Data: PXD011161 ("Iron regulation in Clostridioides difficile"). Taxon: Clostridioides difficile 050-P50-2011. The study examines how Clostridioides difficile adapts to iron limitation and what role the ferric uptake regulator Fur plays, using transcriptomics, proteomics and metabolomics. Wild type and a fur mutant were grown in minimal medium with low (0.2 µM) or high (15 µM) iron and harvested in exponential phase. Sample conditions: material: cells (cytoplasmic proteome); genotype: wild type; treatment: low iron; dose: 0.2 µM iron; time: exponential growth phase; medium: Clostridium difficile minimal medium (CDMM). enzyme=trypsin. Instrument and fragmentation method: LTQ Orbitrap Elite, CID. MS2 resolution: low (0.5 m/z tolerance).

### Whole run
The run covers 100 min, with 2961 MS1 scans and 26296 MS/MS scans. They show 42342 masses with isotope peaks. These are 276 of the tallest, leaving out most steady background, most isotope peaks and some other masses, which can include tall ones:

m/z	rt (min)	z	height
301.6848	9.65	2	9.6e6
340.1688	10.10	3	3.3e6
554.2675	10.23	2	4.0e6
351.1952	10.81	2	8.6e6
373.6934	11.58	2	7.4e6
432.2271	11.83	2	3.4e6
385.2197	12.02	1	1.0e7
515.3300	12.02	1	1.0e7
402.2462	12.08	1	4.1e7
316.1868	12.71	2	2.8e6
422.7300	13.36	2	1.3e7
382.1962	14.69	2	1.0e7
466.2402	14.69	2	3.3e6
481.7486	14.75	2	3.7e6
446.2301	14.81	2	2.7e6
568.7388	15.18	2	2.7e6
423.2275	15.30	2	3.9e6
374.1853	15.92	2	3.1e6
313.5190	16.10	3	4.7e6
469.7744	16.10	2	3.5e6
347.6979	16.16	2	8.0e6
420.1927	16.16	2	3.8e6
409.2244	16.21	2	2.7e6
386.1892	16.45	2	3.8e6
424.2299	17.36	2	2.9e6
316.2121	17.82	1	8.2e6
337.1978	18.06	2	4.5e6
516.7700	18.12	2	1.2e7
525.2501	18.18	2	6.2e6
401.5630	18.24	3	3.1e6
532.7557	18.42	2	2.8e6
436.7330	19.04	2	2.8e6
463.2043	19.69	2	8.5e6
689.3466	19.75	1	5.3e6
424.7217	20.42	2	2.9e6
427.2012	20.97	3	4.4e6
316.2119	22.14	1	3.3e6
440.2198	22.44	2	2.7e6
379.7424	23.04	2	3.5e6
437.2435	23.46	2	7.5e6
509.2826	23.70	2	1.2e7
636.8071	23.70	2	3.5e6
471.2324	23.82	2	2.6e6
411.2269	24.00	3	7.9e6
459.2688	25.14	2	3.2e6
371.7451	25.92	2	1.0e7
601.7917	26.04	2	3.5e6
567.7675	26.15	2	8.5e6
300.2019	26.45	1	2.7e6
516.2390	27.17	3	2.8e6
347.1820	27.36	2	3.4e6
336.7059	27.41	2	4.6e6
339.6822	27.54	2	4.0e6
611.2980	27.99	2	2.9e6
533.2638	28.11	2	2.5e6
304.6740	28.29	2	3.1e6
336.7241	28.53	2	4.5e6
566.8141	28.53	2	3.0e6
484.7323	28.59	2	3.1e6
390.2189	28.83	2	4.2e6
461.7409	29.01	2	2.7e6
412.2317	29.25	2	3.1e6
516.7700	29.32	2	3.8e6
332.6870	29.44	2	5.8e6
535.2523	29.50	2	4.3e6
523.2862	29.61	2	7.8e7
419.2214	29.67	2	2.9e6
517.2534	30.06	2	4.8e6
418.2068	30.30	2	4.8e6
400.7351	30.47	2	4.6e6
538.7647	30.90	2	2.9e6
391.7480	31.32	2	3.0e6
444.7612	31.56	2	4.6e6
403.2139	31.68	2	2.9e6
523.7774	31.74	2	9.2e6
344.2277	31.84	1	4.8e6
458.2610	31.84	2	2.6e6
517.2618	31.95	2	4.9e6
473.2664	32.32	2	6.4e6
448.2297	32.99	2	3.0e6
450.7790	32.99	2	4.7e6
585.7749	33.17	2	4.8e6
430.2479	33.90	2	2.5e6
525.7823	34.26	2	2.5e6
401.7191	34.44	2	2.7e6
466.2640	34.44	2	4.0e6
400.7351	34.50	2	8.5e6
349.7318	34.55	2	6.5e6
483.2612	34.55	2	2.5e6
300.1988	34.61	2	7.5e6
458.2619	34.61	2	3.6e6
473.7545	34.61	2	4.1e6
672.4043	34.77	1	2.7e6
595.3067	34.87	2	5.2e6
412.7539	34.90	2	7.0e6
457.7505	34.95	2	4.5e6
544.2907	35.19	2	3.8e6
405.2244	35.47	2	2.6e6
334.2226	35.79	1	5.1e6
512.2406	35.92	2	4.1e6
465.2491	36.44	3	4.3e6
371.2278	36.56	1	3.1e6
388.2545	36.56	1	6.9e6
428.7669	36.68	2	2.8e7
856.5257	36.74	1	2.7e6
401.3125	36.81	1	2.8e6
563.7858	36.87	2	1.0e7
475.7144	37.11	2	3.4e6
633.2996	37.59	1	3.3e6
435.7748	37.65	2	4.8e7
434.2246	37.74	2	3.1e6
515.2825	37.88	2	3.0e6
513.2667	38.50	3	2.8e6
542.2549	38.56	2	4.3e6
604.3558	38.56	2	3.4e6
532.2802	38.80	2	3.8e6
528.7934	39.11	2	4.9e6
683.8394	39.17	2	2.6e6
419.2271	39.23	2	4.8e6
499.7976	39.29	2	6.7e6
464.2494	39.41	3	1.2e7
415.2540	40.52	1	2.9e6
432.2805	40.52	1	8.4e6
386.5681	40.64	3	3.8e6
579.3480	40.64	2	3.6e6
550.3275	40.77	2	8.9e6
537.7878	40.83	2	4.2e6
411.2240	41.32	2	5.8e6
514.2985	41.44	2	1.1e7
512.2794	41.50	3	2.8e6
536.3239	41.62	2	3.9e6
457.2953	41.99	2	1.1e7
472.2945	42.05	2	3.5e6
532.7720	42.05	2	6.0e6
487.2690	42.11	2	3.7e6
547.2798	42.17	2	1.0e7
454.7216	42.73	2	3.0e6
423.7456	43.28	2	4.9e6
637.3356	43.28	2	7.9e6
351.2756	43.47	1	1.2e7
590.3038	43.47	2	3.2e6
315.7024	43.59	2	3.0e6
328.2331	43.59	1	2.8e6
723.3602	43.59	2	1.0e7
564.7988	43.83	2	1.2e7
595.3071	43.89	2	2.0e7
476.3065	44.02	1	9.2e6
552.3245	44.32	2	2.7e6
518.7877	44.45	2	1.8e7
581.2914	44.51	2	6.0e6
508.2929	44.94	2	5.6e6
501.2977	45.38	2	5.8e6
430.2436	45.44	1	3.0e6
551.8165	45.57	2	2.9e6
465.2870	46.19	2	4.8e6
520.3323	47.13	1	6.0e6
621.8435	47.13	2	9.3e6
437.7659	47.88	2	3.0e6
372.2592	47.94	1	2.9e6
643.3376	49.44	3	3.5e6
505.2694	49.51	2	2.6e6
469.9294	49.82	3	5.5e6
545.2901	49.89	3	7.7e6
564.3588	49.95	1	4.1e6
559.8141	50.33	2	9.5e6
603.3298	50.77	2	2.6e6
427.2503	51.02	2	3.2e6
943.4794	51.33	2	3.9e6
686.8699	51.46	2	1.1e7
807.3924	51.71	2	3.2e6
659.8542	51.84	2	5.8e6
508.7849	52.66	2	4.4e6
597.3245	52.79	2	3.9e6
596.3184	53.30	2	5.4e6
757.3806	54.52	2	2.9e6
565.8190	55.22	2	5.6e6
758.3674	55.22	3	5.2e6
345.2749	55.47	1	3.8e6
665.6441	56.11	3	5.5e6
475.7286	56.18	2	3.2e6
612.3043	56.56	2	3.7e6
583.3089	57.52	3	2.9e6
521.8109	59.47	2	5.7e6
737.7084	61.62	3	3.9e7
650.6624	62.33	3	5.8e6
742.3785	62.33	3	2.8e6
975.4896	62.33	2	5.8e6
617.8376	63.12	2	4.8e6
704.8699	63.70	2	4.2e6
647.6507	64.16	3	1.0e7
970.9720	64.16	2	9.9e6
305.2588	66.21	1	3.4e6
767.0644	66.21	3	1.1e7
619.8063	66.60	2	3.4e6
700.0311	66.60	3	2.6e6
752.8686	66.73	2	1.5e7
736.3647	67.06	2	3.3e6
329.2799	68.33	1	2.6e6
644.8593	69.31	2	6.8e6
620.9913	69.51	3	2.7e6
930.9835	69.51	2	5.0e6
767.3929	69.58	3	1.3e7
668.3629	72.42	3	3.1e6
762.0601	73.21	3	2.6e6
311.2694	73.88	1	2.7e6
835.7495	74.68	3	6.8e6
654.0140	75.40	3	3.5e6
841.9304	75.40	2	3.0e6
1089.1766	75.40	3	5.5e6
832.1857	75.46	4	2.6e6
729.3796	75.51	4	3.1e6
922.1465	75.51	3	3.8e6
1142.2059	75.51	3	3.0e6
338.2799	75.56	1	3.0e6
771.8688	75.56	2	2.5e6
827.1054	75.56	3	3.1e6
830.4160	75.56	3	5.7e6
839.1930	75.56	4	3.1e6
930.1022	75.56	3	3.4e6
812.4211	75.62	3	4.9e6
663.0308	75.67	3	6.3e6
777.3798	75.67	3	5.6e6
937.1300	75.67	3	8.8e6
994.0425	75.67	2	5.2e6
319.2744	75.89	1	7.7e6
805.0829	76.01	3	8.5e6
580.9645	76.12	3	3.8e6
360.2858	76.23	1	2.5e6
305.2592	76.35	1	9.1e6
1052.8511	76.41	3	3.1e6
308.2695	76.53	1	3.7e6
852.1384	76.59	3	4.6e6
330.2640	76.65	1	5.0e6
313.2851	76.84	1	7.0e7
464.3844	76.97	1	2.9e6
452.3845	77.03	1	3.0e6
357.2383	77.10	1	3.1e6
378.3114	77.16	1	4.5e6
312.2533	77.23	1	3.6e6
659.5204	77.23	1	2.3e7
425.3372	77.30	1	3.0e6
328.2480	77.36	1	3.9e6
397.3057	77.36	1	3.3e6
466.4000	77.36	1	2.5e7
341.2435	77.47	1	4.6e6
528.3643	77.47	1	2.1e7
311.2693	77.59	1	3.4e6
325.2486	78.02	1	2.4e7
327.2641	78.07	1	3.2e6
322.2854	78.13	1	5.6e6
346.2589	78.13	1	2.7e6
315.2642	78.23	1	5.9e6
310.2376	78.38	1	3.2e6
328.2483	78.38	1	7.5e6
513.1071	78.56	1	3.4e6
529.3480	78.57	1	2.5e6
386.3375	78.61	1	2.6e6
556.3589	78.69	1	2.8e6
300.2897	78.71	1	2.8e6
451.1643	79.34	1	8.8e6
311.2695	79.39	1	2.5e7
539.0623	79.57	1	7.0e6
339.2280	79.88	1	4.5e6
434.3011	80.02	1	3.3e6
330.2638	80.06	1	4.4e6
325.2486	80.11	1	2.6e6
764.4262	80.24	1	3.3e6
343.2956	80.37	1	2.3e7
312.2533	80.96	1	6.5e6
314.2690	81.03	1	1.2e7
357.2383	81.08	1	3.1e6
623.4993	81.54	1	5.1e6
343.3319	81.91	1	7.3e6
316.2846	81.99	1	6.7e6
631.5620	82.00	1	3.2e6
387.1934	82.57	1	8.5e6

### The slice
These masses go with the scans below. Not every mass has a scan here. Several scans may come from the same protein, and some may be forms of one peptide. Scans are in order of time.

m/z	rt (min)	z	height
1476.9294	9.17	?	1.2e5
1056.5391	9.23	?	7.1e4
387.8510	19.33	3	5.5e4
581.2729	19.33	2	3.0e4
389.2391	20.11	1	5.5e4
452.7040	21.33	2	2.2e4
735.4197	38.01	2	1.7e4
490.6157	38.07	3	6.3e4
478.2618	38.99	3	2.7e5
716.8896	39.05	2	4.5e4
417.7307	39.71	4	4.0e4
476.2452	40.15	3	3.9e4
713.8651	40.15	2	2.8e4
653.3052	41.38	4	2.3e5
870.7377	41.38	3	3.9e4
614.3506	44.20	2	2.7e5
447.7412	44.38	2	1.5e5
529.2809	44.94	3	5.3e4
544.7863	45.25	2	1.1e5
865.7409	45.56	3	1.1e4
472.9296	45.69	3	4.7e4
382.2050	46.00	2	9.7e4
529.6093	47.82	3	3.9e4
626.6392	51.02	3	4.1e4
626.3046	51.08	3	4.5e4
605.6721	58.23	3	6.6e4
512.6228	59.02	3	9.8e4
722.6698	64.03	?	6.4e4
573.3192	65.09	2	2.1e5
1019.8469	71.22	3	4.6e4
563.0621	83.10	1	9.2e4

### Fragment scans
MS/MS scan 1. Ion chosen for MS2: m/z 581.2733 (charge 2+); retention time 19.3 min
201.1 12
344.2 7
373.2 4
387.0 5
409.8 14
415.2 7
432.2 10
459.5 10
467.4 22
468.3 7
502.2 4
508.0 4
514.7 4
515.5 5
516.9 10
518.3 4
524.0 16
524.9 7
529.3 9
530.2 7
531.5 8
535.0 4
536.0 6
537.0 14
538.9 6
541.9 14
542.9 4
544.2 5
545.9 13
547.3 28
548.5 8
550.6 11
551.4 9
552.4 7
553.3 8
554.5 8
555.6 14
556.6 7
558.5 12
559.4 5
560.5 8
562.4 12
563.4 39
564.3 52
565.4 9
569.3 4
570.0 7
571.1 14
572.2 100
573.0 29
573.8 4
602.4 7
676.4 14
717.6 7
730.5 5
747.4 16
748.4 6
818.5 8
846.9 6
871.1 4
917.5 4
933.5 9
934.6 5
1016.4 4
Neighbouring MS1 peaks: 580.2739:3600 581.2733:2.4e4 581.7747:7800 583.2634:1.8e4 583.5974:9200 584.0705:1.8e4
Best candidate: DIDAAEDREK
P(correct): 99%
Peak annotations: precursor-18^2 572.2; y4 547.3; y8^2 467.4; y9^2 524.0; y6 747.4; y7^2 409.8; y5 676.4; a2 201.1; y3 432.2; y8 933.5; y4-18 529.3; y7 818.5; y4 isotope 548.5; b3 344.2; b4 415.2; y6 isotope 748.4; y8 isotope 934.6

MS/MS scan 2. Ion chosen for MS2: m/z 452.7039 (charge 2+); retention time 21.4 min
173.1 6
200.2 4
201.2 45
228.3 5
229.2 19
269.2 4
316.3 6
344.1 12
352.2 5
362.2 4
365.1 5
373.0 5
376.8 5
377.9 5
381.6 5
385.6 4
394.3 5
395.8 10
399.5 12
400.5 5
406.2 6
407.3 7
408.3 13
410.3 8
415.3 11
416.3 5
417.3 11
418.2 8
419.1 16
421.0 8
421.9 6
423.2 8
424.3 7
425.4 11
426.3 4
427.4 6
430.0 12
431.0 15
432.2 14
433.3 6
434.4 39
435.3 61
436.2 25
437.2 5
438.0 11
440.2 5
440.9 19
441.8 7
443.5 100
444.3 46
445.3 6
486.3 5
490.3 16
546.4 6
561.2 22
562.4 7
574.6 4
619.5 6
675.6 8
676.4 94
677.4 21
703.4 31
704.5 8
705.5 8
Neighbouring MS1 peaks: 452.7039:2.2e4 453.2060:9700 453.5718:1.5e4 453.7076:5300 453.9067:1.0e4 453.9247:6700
Compared with scan 1, the neutral mass is about 257.14 Da lighter. The peaks in common include scan 1's b3 and b4. Moved by the same mass: that scan's y5 to 419.1 (y3 here), y6 to 490.3 (y4 here), y8 to 676.4 (y6 here).
Best candidate: DIDAAEDR
P(correct): 90%
Peak annotations: precursor-18^2 443.5; y6 676.4; a2 201.2; y6 isotope 677.4; b2 229.2; y4 490.3; y3 419.1; b3 344.1; b4 415.3; b5 486.3

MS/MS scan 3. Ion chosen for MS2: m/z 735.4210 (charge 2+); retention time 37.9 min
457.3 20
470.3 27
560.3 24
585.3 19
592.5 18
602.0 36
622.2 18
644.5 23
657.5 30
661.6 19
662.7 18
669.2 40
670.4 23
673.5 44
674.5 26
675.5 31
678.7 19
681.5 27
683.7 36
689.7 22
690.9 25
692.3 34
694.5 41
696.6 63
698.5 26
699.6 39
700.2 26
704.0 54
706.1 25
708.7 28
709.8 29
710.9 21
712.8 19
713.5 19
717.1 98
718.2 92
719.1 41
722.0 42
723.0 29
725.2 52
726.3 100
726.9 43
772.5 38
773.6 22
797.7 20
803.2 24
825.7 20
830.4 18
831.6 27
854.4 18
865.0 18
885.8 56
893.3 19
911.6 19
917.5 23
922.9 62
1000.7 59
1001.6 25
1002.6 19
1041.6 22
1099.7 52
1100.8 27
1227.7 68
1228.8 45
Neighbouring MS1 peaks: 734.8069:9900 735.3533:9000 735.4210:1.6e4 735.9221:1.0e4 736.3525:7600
Best candidate: NKQVDIVINTPTK
P(correct): 99%
Peak annotations: precursor-18^2 726.3; y11 1227.7; y9 1000.7; y8 885.8; y10 1099.7; y11 isotope 1228.8; y6 673.5; y7 772.5; b6-17 681.5; y10 isotope 1100.8; b4 470.3; b6 698.5; y9 isotope 1001.6; y5 560.3; y7 isotope 773.6; b7 797.7; y12^2 678.7; b5 585.3

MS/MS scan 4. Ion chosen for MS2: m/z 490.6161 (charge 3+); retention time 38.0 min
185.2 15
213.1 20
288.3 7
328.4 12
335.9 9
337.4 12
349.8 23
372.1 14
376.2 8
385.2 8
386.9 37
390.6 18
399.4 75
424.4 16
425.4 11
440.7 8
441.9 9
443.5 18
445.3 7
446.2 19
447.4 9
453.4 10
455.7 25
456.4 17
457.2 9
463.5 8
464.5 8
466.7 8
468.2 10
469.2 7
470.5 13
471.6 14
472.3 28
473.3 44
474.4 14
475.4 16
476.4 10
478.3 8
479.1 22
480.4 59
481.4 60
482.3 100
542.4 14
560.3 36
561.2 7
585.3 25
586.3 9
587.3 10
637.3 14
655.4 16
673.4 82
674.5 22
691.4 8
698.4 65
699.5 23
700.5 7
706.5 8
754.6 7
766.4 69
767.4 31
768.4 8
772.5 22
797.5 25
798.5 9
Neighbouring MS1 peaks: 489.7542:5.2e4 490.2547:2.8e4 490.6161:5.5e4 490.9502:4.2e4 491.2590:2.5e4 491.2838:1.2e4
Same neutral mass as scan 3, at another charge and at about the same time. Shared peaks include scan 3's b5, b6, b7, y5, y6 and y7.
Best candidate: NKQVDIVINTPTK
P(correct): 99%
Peak annotations: y6 673.4; b7^2 399.4; b6 698.4; y7^2 386.9; y5 560.3; b7 797.5; b8^2 455.7; b5 585.3; b6^2 349.8; b6 isotope 699.5; y6 isotope 674.5; y7 772.5; y4 446.2; y8^2 443.5; y6^2 337.4; b7 isotope 798.5; b5 isotope 586.3; y5 isotope 561.2

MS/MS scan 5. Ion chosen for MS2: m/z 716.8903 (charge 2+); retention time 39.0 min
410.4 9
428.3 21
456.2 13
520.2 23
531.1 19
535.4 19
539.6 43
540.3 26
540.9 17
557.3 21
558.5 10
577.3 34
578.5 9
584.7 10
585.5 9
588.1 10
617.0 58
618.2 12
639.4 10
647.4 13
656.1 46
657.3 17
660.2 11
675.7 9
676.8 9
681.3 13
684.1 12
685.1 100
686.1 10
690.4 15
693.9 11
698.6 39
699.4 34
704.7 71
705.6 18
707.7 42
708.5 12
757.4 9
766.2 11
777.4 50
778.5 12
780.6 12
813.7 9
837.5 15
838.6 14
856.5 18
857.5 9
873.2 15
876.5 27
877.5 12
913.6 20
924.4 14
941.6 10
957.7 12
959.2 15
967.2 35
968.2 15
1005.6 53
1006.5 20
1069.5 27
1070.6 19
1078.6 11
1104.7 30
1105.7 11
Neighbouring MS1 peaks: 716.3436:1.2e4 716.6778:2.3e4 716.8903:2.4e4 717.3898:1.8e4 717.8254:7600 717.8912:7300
Best candidate: LSKVEVSLGPEM[Oxidation]K
P(correct): 99%
Peak annotations: y11^2 617.0; y9 1005.6; y7 777.4; precursor-18^2 707.7; y5 577.3; y10 1104.7; y8 876.5; b5-17 540.3; y4 520.2; b4 428.3; b5 557.3; y9 isotope 1006.5; b9 913.6; b8 856.5; y6 690.4; y7 isotope 778.5; y8 isotope 877.5; y10 isotope 1105.7; b6-17 639.4; b5 isotope 558.5; y5 isotope 578.5; b8 isotope 857.5; b4-18 410.4

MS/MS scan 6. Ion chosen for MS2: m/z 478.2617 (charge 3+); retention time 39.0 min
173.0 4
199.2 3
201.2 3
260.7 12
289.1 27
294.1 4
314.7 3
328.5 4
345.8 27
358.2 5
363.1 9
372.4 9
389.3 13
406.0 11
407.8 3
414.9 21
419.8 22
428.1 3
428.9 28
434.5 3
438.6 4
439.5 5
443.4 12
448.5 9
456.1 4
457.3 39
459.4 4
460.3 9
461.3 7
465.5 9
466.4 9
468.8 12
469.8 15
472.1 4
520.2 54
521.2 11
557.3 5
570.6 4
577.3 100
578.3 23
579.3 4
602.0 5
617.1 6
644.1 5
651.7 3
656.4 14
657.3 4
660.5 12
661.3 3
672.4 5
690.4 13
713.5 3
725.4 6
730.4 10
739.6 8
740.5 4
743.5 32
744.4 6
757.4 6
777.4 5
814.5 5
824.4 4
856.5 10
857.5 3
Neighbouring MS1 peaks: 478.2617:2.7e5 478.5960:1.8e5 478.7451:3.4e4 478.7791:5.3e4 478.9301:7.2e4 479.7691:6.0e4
Same neutral mass as scan 5, at another charge and at about the same time. Recurring here: scan 5's b5, b8, y4, y5, y6, y7 and y11^2.
Best candidate: LSKVEVSLGPEM[Oxidation]K
P(correct): 99%
Peak annotations: y5 577.3; y4 520.2; b9^2 457.3; b7 743.5; b8^2 428.9; y5^2 289.1; y6^2 345.8; y5 isotope 578.3; b8-18^2 419.8; b6 656.4; y7^2 389.3; y6 690.4; y12^2 660.5; y4^2 260.7; y4 isotope 521.2; b8 856.5; b9-18^2 448.5; b7^2 372.4; y11^2 617.1; b7 isotope 744.4; b7-18 725.4; b5 557.3; y7 777.4; b6 isotope 657.3; y2 294.1; b2 201.2; b8 isotope 857.5

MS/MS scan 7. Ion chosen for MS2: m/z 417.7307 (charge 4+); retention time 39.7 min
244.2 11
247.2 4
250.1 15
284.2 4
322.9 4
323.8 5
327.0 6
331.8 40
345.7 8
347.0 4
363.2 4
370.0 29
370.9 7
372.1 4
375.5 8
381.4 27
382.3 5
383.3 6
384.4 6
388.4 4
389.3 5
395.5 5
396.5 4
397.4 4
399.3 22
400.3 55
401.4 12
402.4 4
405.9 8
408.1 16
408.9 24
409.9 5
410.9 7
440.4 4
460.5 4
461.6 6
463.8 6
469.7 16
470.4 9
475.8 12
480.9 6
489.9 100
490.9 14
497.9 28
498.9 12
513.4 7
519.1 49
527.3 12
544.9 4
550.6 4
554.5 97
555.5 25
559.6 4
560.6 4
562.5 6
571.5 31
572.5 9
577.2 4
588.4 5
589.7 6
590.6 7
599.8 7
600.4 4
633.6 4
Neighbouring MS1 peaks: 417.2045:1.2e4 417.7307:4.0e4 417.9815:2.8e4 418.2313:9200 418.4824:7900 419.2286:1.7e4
Best candidate: LKDLGYGTGVYKEPK
P(correct): 70%
Peak annotations: y9^2 489.9; y11^3 400.3; y14^3 519.1; y10^2 571.5; y10^3 381.4; b5 527.3; b13^3 475.8; y2 244.2; b4 470.4

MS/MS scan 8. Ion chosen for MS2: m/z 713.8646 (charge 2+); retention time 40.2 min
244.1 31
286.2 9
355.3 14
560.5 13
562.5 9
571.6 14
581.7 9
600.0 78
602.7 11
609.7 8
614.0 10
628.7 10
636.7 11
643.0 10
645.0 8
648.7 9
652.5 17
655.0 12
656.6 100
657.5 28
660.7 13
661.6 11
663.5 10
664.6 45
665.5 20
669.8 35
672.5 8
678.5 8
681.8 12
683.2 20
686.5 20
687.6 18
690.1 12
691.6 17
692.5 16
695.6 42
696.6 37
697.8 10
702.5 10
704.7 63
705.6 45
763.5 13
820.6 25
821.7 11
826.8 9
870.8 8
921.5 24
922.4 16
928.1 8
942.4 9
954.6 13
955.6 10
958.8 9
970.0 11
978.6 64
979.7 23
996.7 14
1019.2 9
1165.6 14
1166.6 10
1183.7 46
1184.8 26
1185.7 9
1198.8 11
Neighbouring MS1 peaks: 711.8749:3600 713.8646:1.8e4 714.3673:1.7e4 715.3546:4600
Best candidate: DLGYGTGVYKEPK
P(correct): 99%
Peak annotations: y12^2 656.6; y11^2 600.0; y9 978.6; precursor-18^2 704.7; b11 1183.7; y5 664.6; y2 244.1; b11 isotope 1184.8; y7 820.6; y8 921.5; y9 isotope 979.7; y5 isotope 665.5; y8 isotope 922.4; y3-18 355.3; y10^2 571.6; b11-18 1165.6; b8 or y6 763.5; y7 isotope 821.7; y11 1198.8; b3 286.2

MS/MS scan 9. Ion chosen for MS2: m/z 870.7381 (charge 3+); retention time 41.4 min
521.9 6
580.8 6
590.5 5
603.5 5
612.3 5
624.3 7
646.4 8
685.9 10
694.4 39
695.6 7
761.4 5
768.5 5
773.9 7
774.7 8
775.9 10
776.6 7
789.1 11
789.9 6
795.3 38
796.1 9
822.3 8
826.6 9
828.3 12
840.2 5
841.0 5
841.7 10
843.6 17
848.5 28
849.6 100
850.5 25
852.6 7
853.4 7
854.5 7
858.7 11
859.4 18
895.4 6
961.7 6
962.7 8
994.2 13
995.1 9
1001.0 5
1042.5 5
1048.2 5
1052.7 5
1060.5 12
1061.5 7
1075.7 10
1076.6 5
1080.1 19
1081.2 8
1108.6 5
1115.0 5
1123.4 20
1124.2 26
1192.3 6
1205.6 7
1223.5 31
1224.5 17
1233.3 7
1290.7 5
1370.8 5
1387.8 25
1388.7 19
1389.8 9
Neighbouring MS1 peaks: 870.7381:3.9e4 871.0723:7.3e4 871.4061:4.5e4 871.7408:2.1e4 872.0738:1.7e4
Best candidate: AGVHSGDSTTM[Oxidation]YPSQNISDEIKEK
P(correct): 99%
Peak annotations: y14^2 849.6; y12^2 694.4; y21^3 795.3; b12 1223.5; y7 848.5; y12 1387.8; y20^2 1123.4; y12 isotope 1388.7; y19^2 1080.1; b12 isotope 1224.5; y17^2 994.2; b11 1060.5; y22^3 828.3; y13^2 775.9; y9 1075.7; y5 646.4; b23^3 or y22-18^3 822.3; b7 624.3; b12-18 1205.6; b11 isotope 1061.5; y21^2 1192.3; y8 961.7; b10-18 895.4; y11 1290.7; y6 761.4; b12^2 612.3; b15^2 768.5; y9 isotope 1076.6; y12-17 1370.8

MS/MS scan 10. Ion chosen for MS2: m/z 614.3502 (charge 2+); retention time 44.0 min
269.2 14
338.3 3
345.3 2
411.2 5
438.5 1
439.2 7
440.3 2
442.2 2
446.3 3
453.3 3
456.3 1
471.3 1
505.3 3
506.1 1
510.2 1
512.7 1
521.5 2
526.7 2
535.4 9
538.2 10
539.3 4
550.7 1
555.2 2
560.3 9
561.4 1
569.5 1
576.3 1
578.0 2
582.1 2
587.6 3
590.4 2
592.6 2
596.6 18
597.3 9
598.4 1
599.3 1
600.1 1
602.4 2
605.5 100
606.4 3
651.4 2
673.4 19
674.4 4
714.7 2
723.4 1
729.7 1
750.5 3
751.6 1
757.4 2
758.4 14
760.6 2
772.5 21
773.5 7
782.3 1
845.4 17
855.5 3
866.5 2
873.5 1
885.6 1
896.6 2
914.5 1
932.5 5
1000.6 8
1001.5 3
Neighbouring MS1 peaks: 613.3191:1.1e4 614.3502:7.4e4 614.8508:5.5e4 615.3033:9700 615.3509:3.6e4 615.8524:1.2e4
Compared with scan 4, this peptide measures about 242.14 Da lighter. Recurring here: that scan's y4, y5, y6 and y7. Moved by the same mass: that scan's b7 to 555.2 (b5 here).
Best candidate: QVDIVINTPTK
P(correct): 99%
Peak annotations: precursor-18^2 605.5; y7 772.5; y6 673.4; b5-17 538.2; y5 560.3; y9 1000.6; b4-17 439.2; y7 isotope 773.5; b5-17 isotope 539.3; y6 isotope 674.4; a8 855.5; y4 446.3; y9 isotope 1001.5; b5 555.2; b8-17 866.5; b6-17 651.4; b4-17 isotope 440.3; y5 isotope 561.4

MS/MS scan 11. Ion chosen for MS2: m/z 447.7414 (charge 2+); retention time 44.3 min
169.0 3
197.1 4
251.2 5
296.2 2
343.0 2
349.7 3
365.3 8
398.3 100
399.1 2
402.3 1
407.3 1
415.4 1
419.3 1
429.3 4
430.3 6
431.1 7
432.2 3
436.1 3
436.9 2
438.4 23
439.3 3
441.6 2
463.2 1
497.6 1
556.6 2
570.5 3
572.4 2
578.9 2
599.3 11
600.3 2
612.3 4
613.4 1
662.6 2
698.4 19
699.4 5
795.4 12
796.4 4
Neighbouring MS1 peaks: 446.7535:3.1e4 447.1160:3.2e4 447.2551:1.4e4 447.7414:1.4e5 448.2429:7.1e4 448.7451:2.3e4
Best candidate: VPVFSMSK
P(correct): 98%
Peak annotations: y7^2 398.3; precursor-18^2 438.4; y6 698.4; y7 795.4; y5 599.3; y3 365.3; y6 isotope 699.4; b2 197.1; y7 isotope 796.4; a2 169.0; y6^2 349.7; y5 isotope 600.3

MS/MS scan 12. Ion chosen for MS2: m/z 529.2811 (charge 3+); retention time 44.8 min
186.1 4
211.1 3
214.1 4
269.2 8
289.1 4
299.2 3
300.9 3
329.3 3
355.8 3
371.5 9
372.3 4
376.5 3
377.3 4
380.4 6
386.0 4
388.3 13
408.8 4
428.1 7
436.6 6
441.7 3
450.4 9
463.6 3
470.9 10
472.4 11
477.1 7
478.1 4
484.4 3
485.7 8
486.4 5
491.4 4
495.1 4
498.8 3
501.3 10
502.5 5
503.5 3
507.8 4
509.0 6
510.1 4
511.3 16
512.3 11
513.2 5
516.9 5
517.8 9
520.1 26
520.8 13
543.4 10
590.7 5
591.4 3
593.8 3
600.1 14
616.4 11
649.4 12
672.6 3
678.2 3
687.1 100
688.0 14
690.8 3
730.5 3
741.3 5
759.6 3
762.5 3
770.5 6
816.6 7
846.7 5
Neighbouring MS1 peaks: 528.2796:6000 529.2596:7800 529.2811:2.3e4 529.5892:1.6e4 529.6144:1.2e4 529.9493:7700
Best candidate: SLRENGIEADIVNR
P(correct): 99%
Peak annotations: y6 687.1; b11^2 600.1; y6 isotope 688.0; y3 388.3; b12^2 649.4; y5 616.4; b10^2 543.4; y4 501.3; b8^2 450.4; y7 816.6; b7 770.5; y7^2 408.8; y2 289.1

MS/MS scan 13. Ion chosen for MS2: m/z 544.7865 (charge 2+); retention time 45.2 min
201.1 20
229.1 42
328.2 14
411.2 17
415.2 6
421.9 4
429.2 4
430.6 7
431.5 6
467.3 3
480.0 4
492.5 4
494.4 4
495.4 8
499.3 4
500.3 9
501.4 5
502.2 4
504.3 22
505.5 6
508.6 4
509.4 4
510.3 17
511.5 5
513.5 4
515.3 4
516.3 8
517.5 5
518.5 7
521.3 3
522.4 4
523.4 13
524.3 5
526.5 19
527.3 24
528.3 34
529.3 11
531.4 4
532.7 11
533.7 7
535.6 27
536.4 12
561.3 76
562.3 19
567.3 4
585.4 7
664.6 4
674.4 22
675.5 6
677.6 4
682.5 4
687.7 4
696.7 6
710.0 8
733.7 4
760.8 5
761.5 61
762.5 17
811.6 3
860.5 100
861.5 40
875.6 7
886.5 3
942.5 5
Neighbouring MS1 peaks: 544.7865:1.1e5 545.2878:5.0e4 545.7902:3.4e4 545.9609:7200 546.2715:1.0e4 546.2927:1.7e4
Best candidate: VEVSLGPEMK
P(correct): 99%
Peak annotations: y8 860.5; y5 561.3; y7 761.5; b2 229.1; y8 isotope 861.5; b5 528.3; precursor-18^2 535.6; y4 504.3; y6 674.4; a2 201.1; y5 isotope 562.3; b5-18 510.3; y7 isotope 762.5; b3 328.2; b5 isotope 529.3; a5 500.3; b6 585.4; y6 isotope 675.5; b4 415.2; y4 isotope 505.5; b5-18 isotope 511.5; b9 942.5; b7 682.5; b6-18 567.3; b8 811.6

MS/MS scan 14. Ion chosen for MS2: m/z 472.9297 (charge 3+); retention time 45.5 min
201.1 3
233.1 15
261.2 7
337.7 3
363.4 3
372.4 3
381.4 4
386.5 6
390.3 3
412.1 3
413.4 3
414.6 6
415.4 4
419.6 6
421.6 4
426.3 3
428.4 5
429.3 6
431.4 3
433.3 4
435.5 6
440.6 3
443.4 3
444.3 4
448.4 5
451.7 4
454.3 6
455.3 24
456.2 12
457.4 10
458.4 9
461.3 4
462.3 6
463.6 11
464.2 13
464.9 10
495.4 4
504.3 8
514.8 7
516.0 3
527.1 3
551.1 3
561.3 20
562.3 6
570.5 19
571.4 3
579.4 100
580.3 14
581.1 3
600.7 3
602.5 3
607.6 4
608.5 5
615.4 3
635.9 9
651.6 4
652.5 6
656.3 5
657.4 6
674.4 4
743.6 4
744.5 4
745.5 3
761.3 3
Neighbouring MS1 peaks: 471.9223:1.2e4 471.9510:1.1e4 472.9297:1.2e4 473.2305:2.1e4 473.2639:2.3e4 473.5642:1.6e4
Relative to scan 6, the neutral mass is about 16.00 Da lighter. Shared peaks include that scan's b2. Shifted by that mass: scan 6's y4 to 504.3, y5 to 561.3, y6 to 674.4, y7 to 761.3.
Best candidate: LSKVEVSLGPEMK
P(correct): 99%
Peak annotations: y5 561.3; b11^2 570.5; b12^2 635.9; y4 504.3; y5 isotope 562.3; y6 674.4; y7 761.3; b2 201.1

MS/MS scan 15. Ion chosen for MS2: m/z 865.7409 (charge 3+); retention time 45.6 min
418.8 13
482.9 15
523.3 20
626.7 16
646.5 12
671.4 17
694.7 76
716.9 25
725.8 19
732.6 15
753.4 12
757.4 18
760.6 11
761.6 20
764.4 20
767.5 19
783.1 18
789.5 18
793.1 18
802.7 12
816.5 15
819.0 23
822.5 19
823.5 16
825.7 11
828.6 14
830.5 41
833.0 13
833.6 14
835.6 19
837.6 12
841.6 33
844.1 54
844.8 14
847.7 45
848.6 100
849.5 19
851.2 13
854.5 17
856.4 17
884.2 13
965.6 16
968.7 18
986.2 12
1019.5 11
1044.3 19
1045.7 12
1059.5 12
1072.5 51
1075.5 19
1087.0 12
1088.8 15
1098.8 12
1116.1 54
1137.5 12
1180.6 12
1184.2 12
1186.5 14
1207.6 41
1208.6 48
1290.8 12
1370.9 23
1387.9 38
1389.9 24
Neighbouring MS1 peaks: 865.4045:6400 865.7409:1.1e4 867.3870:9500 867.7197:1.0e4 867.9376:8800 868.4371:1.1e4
Best candidate: AGVHSGDSTTMYPSQNISDEIKEK as its M+1 isotope
P(correct): 90%
Peak annotations: y7 848.6; y12^2 694.7; y19^2 1072.5; b12 1207.6; y7-18 830.5; y12 1387.9; y14^2 841.6; y6 761.6; y7 isotope 849.5; y9 1075.5; y5 646.5; y11 1290.8; y17^2 986.2; y21^2 1184.2; b15^2 760.6

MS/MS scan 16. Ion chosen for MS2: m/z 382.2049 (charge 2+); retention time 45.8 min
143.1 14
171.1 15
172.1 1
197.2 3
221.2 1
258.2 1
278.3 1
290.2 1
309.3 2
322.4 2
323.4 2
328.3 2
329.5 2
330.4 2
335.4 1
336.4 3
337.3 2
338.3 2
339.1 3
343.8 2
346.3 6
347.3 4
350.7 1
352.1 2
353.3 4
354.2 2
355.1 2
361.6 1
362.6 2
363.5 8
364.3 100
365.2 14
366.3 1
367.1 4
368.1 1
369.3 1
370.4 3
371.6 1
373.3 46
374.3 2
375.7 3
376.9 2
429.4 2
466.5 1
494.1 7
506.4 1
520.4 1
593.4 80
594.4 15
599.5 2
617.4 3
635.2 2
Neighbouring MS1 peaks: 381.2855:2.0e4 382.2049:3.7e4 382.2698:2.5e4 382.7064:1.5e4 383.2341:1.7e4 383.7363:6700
Best candidate: GISDLMK
P(correct): 99%
Peak annotations: y5 593.4; b2 171.1; y5 isotope 594.4; a2 143.1; b6 617.4

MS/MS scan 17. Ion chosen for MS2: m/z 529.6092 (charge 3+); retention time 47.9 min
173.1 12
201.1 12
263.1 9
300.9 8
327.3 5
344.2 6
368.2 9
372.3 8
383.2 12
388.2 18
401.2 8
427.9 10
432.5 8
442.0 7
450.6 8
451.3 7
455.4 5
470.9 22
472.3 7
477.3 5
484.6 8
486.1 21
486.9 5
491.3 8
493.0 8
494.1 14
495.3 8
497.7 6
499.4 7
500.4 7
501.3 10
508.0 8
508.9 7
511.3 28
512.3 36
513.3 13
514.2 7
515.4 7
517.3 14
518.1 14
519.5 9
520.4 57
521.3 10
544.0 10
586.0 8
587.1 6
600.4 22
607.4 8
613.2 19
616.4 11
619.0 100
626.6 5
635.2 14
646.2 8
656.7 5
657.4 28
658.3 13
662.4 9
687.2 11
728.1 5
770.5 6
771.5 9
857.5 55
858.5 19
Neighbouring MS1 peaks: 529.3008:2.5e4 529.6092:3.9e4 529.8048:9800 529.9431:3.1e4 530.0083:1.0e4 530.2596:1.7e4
Against scan 12, the neutral mass is about 0.98 Da heavier. Shared peaks include scan 12's b8^2, b11^2, y3, y4 and y5.
Best candidate: SLREN[Deamidated]GIEADIVNR
P(correct): 80%
Peak annotations: b11^2 600.4; y3 388.2; b2 201.1; a2 173.1; y5 616.4; y4 501.3; b10^2 544.0; b7 771.5; b8^2 450.6; y6^2 344.2

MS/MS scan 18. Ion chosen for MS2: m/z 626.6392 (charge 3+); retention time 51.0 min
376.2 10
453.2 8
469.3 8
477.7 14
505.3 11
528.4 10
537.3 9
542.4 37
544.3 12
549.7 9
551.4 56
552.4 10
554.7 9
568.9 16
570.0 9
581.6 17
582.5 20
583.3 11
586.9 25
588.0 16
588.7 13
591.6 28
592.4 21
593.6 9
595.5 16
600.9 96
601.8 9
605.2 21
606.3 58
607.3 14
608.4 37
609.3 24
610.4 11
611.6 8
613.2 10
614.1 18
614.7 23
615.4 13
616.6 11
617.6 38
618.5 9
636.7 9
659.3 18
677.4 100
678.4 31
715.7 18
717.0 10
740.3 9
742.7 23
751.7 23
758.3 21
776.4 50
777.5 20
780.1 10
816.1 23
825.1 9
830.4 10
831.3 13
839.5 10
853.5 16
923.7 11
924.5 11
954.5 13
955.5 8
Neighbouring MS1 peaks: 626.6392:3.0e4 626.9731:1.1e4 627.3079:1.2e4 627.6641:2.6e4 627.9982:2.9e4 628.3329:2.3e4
Best candidate: DM[Oxidation]KELGYTFVATEGTAK as its M+1 isotope
P(correct): 99%
Peak annotations: y7 677.4; b10^2 600.9; y6 606.3; b9^2 551.4; y8 776.4; b9-18^2 542.4; y7 isotope 678.4; y8 isotope 777.5; b7 853.5; y6 isotope 607.3; b8^2 477.7; b8 954.5; y5 505.3; b14^2 780.1; b15^2 830.4; y4 376.2; b8 isotope 955.5

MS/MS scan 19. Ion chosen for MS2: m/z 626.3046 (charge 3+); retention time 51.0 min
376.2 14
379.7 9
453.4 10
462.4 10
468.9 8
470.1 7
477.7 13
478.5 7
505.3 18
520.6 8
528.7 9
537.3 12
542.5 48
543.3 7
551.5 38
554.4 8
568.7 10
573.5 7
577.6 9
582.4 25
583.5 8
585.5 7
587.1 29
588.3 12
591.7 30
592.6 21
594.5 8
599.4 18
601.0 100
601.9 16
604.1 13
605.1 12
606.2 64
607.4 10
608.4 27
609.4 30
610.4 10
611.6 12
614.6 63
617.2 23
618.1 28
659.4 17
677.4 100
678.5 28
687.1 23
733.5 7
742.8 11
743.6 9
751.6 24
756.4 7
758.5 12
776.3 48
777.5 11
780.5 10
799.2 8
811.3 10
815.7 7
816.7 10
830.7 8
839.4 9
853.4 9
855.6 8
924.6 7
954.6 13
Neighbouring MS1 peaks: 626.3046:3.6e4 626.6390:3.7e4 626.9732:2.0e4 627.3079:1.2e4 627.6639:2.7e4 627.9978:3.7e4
Best candidate: DM[Oxidation]KELGYTFVATEGTAK
P(correct): 99%
Peak annotations: b10^2 601.0; y7 677.4; y6 606.2; b9-18^2 542.5; y8 776.3; b9^2 551.5; y7 isotope 678.5; b13^2 751.6; b12^2 687.1; y5 505.3; y4 376.2; b8^2 477.7; y8 isotope 777.5; y6 isotope 607.4; y9^2 462.4; b7 853.4; y11^2 594.5; b15^2 830.7; y11-18^2 585.5

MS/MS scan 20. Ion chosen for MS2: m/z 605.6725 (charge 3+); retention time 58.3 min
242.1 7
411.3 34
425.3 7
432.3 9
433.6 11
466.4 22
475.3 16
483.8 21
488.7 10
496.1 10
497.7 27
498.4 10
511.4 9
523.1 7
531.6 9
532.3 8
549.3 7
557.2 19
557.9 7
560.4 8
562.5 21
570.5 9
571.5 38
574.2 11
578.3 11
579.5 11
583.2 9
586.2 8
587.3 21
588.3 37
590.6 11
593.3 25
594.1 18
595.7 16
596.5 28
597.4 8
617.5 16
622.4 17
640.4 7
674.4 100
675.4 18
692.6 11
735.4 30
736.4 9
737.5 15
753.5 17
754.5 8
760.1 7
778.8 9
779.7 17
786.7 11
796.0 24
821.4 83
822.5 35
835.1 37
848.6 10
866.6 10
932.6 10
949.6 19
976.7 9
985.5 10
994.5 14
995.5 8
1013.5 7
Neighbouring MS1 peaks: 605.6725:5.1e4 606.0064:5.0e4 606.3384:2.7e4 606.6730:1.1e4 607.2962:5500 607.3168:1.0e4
Best candidate: EKPEGVILQFGGQTAIK
P(correct): 99%
Peak annotations: y7 674.4; y8 821.4; b10^2 571.5; y11^2 588.3; b16^2 835.1; y8 isotope 822.5; y8^2 411.3; b7-18 735.4; b9^2 497.7; y9 949.6; y7 isotope 675.4; b7 753.5; b6-18 622.4; y15^2 779.7; y6 617.5; y9^2 475.3; b9 994.5; b13^2 692.6; b8 866.6; y4 432.3; b7-18 isotope 736.4; b15^2 778.8; b9 isotope 995.5; y5 560.4; b7 isotope 754.5; b6 640.4; y2-18 242.1

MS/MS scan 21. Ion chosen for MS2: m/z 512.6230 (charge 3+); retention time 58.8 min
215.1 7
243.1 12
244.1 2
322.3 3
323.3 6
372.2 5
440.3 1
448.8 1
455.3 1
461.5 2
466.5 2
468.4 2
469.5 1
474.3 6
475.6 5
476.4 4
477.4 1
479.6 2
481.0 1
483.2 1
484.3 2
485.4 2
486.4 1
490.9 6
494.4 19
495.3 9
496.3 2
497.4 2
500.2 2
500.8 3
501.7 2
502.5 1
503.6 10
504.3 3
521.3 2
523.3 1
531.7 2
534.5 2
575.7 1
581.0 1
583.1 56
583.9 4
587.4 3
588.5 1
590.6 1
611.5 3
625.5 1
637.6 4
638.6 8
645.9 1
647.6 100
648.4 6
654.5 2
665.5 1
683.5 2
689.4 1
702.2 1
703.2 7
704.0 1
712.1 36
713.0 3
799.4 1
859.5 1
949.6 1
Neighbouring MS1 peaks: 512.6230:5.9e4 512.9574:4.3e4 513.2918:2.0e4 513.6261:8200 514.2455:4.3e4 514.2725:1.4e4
Best candidate: IEEPRPNILDAIR
P(correct): 99%
Peak annotations: y11^2 647.6; y10^2 583.1; y12^2 712.1; b2 243.1; y11-18^2 638.6; a2 215.1; y4 474.3; b3 372.2; y5 587.4; y5 isotope 588.5

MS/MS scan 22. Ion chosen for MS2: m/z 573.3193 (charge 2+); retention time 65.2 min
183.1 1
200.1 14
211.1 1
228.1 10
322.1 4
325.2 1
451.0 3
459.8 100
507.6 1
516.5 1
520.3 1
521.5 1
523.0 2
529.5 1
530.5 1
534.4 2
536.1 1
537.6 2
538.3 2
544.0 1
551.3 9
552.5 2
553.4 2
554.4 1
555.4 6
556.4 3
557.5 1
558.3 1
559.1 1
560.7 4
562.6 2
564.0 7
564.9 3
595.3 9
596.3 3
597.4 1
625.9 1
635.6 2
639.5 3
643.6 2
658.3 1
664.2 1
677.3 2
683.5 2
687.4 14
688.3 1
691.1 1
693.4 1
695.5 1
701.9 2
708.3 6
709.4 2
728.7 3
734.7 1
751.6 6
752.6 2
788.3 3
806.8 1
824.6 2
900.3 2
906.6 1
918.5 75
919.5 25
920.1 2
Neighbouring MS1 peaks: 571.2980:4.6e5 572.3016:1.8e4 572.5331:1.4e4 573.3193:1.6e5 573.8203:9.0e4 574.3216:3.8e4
Best candidate: NIPILGTDFR
P(correct): 99%
Peak annotations: y8^2 459.8; y8 918.5; y8 isotope 919.5; a2 200.1; b2 228.1; b5 551.3; y5 595.3; y6 708.3; y2 322.1; y5 isotope 596.3; b5-17 534.4; b5 isotope 552.5

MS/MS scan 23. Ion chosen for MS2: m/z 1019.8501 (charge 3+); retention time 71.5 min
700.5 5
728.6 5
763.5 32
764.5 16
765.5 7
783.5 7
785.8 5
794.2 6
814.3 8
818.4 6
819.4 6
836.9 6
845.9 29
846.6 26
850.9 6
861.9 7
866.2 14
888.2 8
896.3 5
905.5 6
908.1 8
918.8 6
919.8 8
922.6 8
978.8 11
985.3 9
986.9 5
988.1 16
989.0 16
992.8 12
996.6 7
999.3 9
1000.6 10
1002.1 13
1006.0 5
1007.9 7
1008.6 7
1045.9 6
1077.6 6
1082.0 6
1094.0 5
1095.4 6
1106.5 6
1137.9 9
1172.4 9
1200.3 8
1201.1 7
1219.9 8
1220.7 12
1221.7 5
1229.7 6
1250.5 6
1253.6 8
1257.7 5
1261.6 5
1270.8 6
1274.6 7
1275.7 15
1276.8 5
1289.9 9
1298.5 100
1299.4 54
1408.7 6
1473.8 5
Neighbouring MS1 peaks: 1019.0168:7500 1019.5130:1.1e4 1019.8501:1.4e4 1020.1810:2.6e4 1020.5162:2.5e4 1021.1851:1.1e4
Best candidate: ELGYPVLVRPSYVLGGQGM[Oxidation]EITYNEEK
P(correct): 70%
Peak annotations: y23^2 1298.5; y9 1172.4; b21^2 1137.9; y21^2 1200.3; y6 783.5; y10 1229.7; y19^2 1094.0; y7 896.3; b13 1473.8

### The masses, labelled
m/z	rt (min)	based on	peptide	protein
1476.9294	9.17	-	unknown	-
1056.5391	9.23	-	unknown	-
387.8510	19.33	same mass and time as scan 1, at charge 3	DIDAAEDREK	Carbamoyl phosphate synthase large chain (A0AB74R7W3)
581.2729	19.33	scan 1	DIDAAEDREK	Carbamoyl phosphate synthase large chain (A0AB74R7W3)
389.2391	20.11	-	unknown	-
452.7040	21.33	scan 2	DIDAAEDR	Carbamoyl phosphate synthase large chain (A0AB74R7W3)
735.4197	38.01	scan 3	NKQVDIVINTPTK	Carbamoyl phosphate synthase large chain (A0AB74R7W3)
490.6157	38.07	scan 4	NKQVDIVINTPTK	Carbamoyl phosphate synthase large chain (A0AB74R7W3)
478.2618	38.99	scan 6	LSKVEVSLGPEM[Oxidation]K	Carbamoyl phosphate synthase large chain (A0AB74R7W3)
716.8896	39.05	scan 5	LSKVEVSLGPEM[Oxidation]K	Carbamoyl phosphate synthase large chain (A0AB74R7W3)
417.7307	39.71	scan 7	LKDLGYGTGVYKEPK (uncertain)	Carbamoyl phosphate synthase large chain (A0AB74R7W3), if the peptide is right
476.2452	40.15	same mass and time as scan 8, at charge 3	DLGYGTGVYKEPK	Carbamoyl phosphate synthase large chain (A0AB74R7W3)
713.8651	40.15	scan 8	DLGYGTGVYKEPK	Carbamoyl phosphate synthase large chain (A0AB74R7W3)
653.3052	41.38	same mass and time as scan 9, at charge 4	AGVHSGDSTTM[Oxidation]YPSQNISDEIKEK	Carbamoyl phosphate synthase large chain (A0AB74R7W3)
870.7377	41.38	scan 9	AGVHSGDSTTM[Oxidation]YPSQNISDEIKEK	Carbamoyl phosphate synthase large chain (A0AB74R7W3)
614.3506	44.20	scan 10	QVDIVINTPTK	Carbamoyl phosphate synthase large chain (A0AB74R7W3)
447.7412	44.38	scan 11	VPVFSMSK	Carbamoyl phosphate synthase large chain (A0AB74R7W3)
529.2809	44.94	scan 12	SLRENGIEADIVNR	Carbamoyl phosphate synthase large chain (A0AB74R7W3)
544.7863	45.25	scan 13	VEVSLGPEMK	Carbamoyl phosphate synthase large chain (A0AB74R7W3)
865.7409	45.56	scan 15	AGVHSGDSTTMYPSQNISDEIKEK as its M+1 isotope	Carbamoyl phosphate synthase large chain (A0AB74R7W3)
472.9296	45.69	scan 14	LSKVEVSLGPEMK	Carbamoyl phosphate synthase large chain (A0AB74R7W3)
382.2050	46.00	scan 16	GISDLMK	Carbamoyl phosphate synthase large chain (A0AB74R7W3)
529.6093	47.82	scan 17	SLREN[Deamidated]GIEADIVNR (uncertain)	Carbamoyl phosphate synthase large chain (A0AB74R7W3), if the peptide is right
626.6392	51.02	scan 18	DM[Oxidation]KELGYTFVATEGTAK as its M+1 isotope	Carbamoyl phosphate synthase large chain (A0AB74R7W3)
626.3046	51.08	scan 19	DM[Oxidation]KELGYTFVATEGTAK	Carbamoyl phosphate synthase large chain (A0AB74R7W3)
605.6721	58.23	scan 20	EKPEGVILQFGGQTAIK	Carbamoyl phosphate synthase large chain (A0AB74R7W3)
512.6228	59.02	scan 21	IEEPRPNILDAIR	Carbamoyl phosphate synthase large chain (A0AB74R7W3)
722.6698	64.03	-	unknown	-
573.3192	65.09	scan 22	NIPILGTDFR	Carbamoyl phosphate synthase large chain (A0AB74R7W3)
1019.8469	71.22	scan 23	ELGYPVLVRPSYVLGGQGM[Oxidation]EITYNEEK (uncertain)	Carbamoyl phosphate synthase large chain (A0AB74R7W3), if the peptide is right
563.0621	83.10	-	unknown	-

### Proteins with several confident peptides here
- Scans 1, 2, 3, 4, 5, 6, 8, 9, 10, 11, 12, 13, 14, 15, 16, 18, 19, 20, 21 and 22: 15 peptides of Carbamoyl phosphate synthase large chain (carB1_2, A0AB74R7W3). These scans cover residues 497-503, 628-644, 653-672, 779-802, 870-882, 888-908 and 960-1016 of its 1068 residues. Scans 7, 17 and 23 may belong here too.